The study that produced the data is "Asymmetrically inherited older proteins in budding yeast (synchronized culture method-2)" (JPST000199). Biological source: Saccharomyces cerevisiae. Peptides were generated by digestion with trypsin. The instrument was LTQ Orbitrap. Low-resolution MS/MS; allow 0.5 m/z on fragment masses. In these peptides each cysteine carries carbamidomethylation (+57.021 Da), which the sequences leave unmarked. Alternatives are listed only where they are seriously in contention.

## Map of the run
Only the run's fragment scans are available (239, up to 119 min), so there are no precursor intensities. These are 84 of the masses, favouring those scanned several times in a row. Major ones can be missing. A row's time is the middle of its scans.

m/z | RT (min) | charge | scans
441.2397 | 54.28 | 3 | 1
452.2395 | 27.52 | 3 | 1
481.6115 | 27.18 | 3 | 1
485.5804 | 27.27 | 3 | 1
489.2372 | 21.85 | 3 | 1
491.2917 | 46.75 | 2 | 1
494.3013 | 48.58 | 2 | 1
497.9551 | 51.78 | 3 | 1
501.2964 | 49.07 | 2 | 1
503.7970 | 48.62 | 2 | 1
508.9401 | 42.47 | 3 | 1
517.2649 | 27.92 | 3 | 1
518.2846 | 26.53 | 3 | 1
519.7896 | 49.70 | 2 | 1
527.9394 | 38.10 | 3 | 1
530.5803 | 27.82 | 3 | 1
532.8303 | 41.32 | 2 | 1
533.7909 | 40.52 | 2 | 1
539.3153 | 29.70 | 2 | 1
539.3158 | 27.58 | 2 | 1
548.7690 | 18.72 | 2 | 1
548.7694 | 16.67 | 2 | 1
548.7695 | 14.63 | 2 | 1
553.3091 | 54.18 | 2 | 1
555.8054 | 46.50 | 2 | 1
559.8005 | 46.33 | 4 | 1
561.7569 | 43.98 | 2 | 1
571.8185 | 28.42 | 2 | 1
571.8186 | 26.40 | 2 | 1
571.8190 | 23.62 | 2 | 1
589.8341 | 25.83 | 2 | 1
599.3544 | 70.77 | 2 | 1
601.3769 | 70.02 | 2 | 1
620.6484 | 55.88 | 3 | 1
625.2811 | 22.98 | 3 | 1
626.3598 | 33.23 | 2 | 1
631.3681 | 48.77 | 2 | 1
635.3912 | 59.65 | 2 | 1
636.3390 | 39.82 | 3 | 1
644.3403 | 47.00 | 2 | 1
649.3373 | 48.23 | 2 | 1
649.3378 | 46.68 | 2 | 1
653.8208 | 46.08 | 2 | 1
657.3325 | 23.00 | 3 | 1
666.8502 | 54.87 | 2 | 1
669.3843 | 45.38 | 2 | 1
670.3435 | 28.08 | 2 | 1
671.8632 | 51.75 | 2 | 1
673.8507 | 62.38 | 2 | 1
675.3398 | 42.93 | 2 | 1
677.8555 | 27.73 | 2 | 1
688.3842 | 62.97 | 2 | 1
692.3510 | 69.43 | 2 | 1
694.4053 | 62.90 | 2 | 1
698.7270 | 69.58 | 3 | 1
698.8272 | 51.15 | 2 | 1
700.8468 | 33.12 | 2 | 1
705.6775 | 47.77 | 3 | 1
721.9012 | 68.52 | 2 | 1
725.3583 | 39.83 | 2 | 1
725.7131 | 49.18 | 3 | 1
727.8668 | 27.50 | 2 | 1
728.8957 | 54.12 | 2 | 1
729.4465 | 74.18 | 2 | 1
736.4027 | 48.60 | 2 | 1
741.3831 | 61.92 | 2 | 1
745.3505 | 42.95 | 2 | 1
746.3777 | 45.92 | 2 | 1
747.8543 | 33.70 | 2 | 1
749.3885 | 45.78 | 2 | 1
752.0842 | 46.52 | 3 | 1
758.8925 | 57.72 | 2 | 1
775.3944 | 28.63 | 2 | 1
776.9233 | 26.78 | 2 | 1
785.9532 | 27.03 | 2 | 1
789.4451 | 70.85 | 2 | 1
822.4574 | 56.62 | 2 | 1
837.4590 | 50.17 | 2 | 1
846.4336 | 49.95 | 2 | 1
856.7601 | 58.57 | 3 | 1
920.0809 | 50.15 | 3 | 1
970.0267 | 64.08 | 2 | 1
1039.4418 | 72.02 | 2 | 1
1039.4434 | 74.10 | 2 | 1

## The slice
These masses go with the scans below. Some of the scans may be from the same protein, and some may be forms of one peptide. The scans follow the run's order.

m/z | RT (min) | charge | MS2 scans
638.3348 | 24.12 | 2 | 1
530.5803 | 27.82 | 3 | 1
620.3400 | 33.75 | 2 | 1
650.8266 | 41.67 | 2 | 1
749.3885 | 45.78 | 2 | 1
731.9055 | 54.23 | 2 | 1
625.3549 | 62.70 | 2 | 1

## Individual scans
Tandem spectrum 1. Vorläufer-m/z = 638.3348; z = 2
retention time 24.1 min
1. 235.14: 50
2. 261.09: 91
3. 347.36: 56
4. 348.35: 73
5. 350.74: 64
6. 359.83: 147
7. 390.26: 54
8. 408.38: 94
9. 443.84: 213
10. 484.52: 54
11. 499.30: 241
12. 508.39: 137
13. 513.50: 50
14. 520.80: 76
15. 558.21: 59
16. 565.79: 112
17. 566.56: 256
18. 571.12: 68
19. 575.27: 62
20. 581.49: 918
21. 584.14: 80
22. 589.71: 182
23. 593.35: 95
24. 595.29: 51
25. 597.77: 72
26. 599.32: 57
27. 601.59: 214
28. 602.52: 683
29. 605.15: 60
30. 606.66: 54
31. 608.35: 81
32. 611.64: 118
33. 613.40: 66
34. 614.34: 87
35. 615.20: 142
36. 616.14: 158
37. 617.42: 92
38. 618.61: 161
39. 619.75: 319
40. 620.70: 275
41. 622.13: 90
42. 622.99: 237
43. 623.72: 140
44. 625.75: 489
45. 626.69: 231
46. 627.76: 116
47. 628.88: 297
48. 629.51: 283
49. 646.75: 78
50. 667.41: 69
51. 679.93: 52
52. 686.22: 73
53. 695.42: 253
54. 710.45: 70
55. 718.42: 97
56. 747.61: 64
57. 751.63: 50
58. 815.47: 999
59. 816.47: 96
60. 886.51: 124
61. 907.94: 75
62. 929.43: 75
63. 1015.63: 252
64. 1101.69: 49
ID: IFEAPHPHATR - 99%
Annotation: 347.36 is y3, 581.49 is y5, 718.42 is y6, 359.83 is y6²⁺, 815.47 is y7, 408.38 is y7²⁺, 886.51 is y8, 443.84 is y8²⁺, 1015.63 is y9, 508.39 is y9²⁺, 261.09 is b2, 390.26 is b3, 558.21 is b5, 695.42 is b6, 929.43 is b8, 1101.69 is b10, 667.41 is a6, 629.51 is precursor-H2O²⁺, 816.47 is y7 iso1

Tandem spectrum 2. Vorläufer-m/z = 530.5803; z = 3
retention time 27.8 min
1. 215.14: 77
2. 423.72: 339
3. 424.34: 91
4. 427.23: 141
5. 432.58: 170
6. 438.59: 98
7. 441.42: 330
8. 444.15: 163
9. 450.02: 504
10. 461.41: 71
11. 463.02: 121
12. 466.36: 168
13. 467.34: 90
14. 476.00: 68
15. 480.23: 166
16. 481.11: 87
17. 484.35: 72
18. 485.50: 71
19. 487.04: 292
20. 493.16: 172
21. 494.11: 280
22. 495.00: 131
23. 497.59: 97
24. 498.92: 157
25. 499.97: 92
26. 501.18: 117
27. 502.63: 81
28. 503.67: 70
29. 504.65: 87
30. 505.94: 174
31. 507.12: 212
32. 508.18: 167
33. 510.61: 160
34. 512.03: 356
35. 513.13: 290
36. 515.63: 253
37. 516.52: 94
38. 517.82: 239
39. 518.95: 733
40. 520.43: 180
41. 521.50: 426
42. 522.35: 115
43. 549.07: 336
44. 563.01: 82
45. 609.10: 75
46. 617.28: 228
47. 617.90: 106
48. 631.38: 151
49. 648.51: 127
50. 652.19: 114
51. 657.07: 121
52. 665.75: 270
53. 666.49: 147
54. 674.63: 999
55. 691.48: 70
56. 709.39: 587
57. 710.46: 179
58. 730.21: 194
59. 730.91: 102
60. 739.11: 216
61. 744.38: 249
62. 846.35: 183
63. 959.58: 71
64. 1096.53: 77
ID: LENHHLHGWCMR - 99%
Annotation: 652.19 is y4, 709.39 is y5, 846.35 is y6, 423.72 is y6²⁺, 959.58 is y7, 480.23 is y7²⁺, 1096.53 is y8, 549.07 is y8²⁺, 617.28 is y9²⁺, 674.63 is y10²⁺, 450.02 is y10³⁺, 739.11 is y11²⁺, 493.16 is y11³⁺, 494.11 is b4, 631.38 is b5, 744.38 is b6, 441.42 is b7²⁺, 563.01 is b9²⁺, 691.48 is y5-H2O, 215.14 is a2, 710.46 is y5 iso1

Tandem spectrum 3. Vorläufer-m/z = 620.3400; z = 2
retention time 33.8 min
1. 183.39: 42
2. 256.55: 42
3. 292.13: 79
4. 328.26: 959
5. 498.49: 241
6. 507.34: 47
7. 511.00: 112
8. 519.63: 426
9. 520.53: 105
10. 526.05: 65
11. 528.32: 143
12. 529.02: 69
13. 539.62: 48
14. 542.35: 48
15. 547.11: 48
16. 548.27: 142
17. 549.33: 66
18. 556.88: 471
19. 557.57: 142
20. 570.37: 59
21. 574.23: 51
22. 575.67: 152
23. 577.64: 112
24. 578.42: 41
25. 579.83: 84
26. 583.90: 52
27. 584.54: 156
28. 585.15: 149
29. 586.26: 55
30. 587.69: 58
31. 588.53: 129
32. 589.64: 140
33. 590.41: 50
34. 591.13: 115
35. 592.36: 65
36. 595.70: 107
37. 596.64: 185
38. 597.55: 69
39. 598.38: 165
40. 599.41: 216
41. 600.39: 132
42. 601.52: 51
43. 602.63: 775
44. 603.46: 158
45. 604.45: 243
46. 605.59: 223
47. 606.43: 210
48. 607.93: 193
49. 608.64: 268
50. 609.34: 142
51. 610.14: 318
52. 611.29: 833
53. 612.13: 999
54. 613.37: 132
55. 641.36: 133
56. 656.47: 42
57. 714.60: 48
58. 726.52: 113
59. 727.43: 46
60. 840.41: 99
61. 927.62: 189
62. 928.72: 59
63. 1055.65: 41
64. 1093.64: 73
ID: ALQSNISELHK - 95%
Annotation: 726.52 is y6, 840.41 is y7, 927.62 is y8, 1055.65 is y9, 528.32 is y9²⁺, 585.15 is y10²⁺, 714.60 is b7, 1093.64 is b10, 609.34 is b6-H2O, 611.29 is precursor-H2O²⁺, 727.43 is y6 iso1, 928.72 is y8 iso1

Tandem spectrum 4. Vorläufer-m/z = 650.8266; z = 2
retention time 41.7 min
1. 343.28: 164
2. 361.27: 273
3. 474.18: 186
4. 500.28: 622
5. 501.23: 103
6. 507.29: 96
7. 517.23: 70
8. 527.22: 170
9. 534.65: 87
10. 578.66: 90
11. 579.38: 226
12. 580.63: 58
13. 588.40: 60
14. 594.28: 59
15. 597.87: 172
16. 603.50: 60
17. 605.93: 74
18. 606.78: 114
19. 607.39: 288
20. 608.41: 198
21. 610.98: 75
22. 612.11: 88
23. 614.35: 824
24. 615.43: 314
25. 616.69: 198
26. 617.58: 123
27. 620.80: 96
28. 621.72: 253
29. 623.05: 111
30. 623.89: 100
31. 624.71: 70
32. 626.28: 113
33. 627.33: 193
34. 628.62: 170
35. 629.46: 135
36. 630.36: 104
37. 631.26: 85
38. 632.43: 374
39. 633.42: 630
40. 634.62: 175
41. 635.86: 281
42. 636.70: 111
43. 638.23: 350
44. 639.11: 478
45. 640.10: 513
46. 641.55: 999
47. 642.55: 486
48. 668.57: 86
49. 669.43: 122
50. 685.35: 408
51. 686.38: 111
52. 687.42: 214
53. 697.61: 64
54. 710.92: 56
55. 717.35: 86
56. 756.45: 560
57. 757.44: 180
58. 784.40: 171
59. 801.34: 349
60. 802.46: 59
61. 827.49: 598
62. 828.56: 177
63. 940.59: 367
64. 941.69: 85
ID: CSIIAAANPNGGR - 99%
Annotation: 500.28 is y5, 614.35 is y6, 685.35 is y7, 756.45 is y8, 827.49 is y9, 940.59 is y10, 361.27 is b3, 474.18 is b4, 687.42 is b7, 801.34 is b8, 669.43 is b7-H2O, 784.40 is b8-NH3, 517.23 is a5, 588.40 is a6, 343.28 is b3-H2O or y7²⁺, 641.55 is precursor-H2O²⁺, 501.23 is y5 iso1, 615.43 is y6 iso1, 686.38 is y7 iso1, 757.44 is y8 iso1, 802.46 is b8 iso1, 828.56 is y9 iso1, 941.69 is y10 iso1

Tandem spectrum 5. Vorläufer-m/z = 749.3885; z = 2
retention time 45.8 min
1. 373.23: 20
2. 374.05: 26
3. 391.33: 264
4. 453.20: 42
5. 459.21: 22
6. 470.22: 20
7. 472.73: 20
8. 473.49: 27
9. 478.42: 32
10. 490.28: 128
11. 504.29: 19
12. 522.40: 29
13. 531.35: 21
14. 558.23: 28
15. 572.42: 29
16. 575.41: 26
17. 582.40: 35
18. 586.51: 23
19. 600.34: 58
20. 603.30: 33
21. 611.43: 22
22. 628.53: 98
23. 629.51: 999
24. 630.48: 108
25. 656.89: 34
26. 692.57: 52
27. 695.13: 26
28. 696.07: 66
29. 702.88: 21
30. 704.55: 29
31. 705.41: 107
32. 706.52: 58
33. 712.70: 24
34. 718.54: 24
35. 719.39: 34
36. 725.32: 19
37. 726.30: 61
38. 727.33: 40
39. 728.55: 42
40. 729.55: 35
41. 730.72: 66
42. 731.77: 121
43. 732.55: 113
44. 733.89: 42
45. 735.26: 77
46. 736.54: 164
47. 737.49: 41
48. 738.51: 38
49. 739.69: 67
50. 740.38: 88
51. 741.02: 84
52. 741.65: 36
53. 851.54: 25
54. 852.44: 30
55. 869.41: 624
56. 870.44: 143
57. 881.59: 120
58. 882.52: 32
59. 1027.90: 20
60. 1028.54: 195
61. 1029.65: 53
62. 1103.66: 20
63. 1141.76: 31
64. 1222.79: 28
ID: GGAGNIFHDPHLTR(+6) - 99%
Annotation: 629.51 is y5, 881.59 is y7, 1028.54 is y8, 1141.76 is y9, 628.53 is y10²⁺, 470.22 is b6, 869.41 is b9, 1103.66 is b11, 611.43 is y5-H2O, 453.20 is b6-NH3, 600.34 is b7-NH3, 736.54 is b8-H2O, 851.54 is b9-H2O, 852.44 is b9-NH3, 740.38 is precursor-H2O²⁺, 630.48 is y5 iso1, 870.44 is b9 iso1, 882.52 is y7 iso1, 1029.65 is y8 iso1

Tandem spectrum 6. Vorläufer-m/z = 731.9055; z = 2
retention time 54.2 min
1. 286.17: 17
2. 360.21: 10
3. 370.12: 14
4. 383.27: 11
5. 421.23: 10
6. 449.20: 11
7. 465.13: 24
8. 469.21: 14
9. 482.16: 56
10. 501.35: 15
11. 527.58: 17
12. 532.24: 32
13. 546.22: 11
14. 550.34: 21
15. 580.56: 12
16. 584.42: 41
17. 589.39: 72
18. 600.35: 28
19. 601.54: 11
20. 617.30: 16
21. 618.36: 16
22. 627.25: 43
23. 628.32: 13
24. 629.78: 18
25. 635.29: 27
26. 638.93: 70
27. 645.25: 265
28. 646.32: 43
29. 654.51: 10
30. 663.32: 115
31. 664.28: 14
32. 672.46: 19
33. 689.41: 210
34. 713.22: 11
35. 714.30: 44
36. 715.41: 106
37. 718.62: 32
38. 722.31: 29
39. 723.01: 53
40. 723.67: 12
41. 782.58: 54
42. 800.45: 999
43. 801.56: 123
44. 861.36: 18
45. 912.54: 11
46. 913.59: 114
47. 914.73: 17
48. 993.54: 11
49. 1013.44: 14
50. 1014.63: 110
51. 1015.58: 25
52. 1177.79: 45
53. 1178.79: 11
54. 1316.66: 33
ID: GEVYTIPLGGSVHK(+6) - 90%
Annotation: 800.45 is y8, 913.59 is y9, 1014.63 is y10, 1177.79 is y11, 589.39 is y11²⁺, 638.93 is y12²⁺, 550.34 is b5, 663.32 is b6, 782.58 is y8-H2O, 532.24 is b5-H2O, 645.25 is b6-H2O, 635.29 is a6, 723.01 is precursor-H2O²⁺, 664.28 is b6 iso1, 801.56 is y8 iso1, 914.73 is y9 iso1, 1015.58 is y10 iso1, 1178.79 is y11 iso1

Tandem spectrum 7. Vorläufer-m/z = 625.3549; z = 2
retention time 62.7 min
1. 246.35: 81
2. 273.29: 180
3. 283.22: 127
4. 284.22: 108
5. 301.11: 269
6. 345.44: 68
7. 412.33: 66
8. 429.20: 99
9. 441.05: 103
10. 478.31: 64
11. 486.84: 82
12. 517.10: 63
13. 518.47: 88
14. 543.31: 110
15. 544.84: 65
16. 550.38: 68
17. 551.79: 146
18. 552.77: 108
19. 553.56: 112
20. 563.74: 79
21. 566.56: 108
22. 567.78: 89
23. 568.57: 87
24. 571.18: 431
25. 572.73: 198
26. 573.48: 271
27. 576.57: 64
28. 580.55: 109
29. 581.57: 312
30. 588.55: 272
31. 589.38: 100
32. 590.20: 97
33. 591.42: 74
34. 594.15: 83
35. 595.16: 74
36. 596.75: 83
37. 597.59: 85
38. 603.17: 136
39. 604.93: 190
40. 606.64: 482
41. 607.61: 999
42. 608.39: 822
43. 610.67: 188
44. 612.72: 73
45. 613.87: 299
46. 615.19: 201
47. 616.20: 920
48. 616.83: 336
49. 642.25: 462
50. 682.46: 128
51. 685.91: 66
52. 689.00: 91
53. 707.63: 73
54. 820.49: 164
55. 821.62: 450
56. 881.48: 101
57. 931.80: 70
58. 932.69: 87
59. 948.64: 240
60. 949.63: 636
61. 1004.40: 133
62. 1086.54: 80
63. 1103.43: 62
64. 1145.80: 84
ID: unassigned

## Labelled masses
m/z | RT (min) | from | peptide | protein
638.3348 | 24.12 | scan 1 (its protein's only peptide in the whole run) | IFEAPHPHATR | MAE1 (rests on one peptide)
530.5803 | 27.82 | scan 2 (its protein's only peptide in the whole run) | LENHHLHGWCMR | MSH2 (rests on one peptide)
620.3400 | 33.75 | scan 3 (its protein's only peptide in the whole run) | ALQSNISELHK | NDC80 (rests on one peptide)
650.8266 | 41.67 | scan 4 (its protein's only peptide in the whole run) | CSIIAAANPNGGR | MCM2 (rests on one peptide)
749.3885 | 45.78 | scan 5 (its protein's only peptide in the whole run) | GGAGNIFHDPHLTR(+6) | PAR32 (rests on one peptide)
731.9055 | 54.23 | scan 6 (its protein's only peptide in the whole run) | GEVYTIPLGGSVHK(+6) | PRE3 (rests on one peptide)
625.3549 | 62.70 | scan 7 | unlabelled | -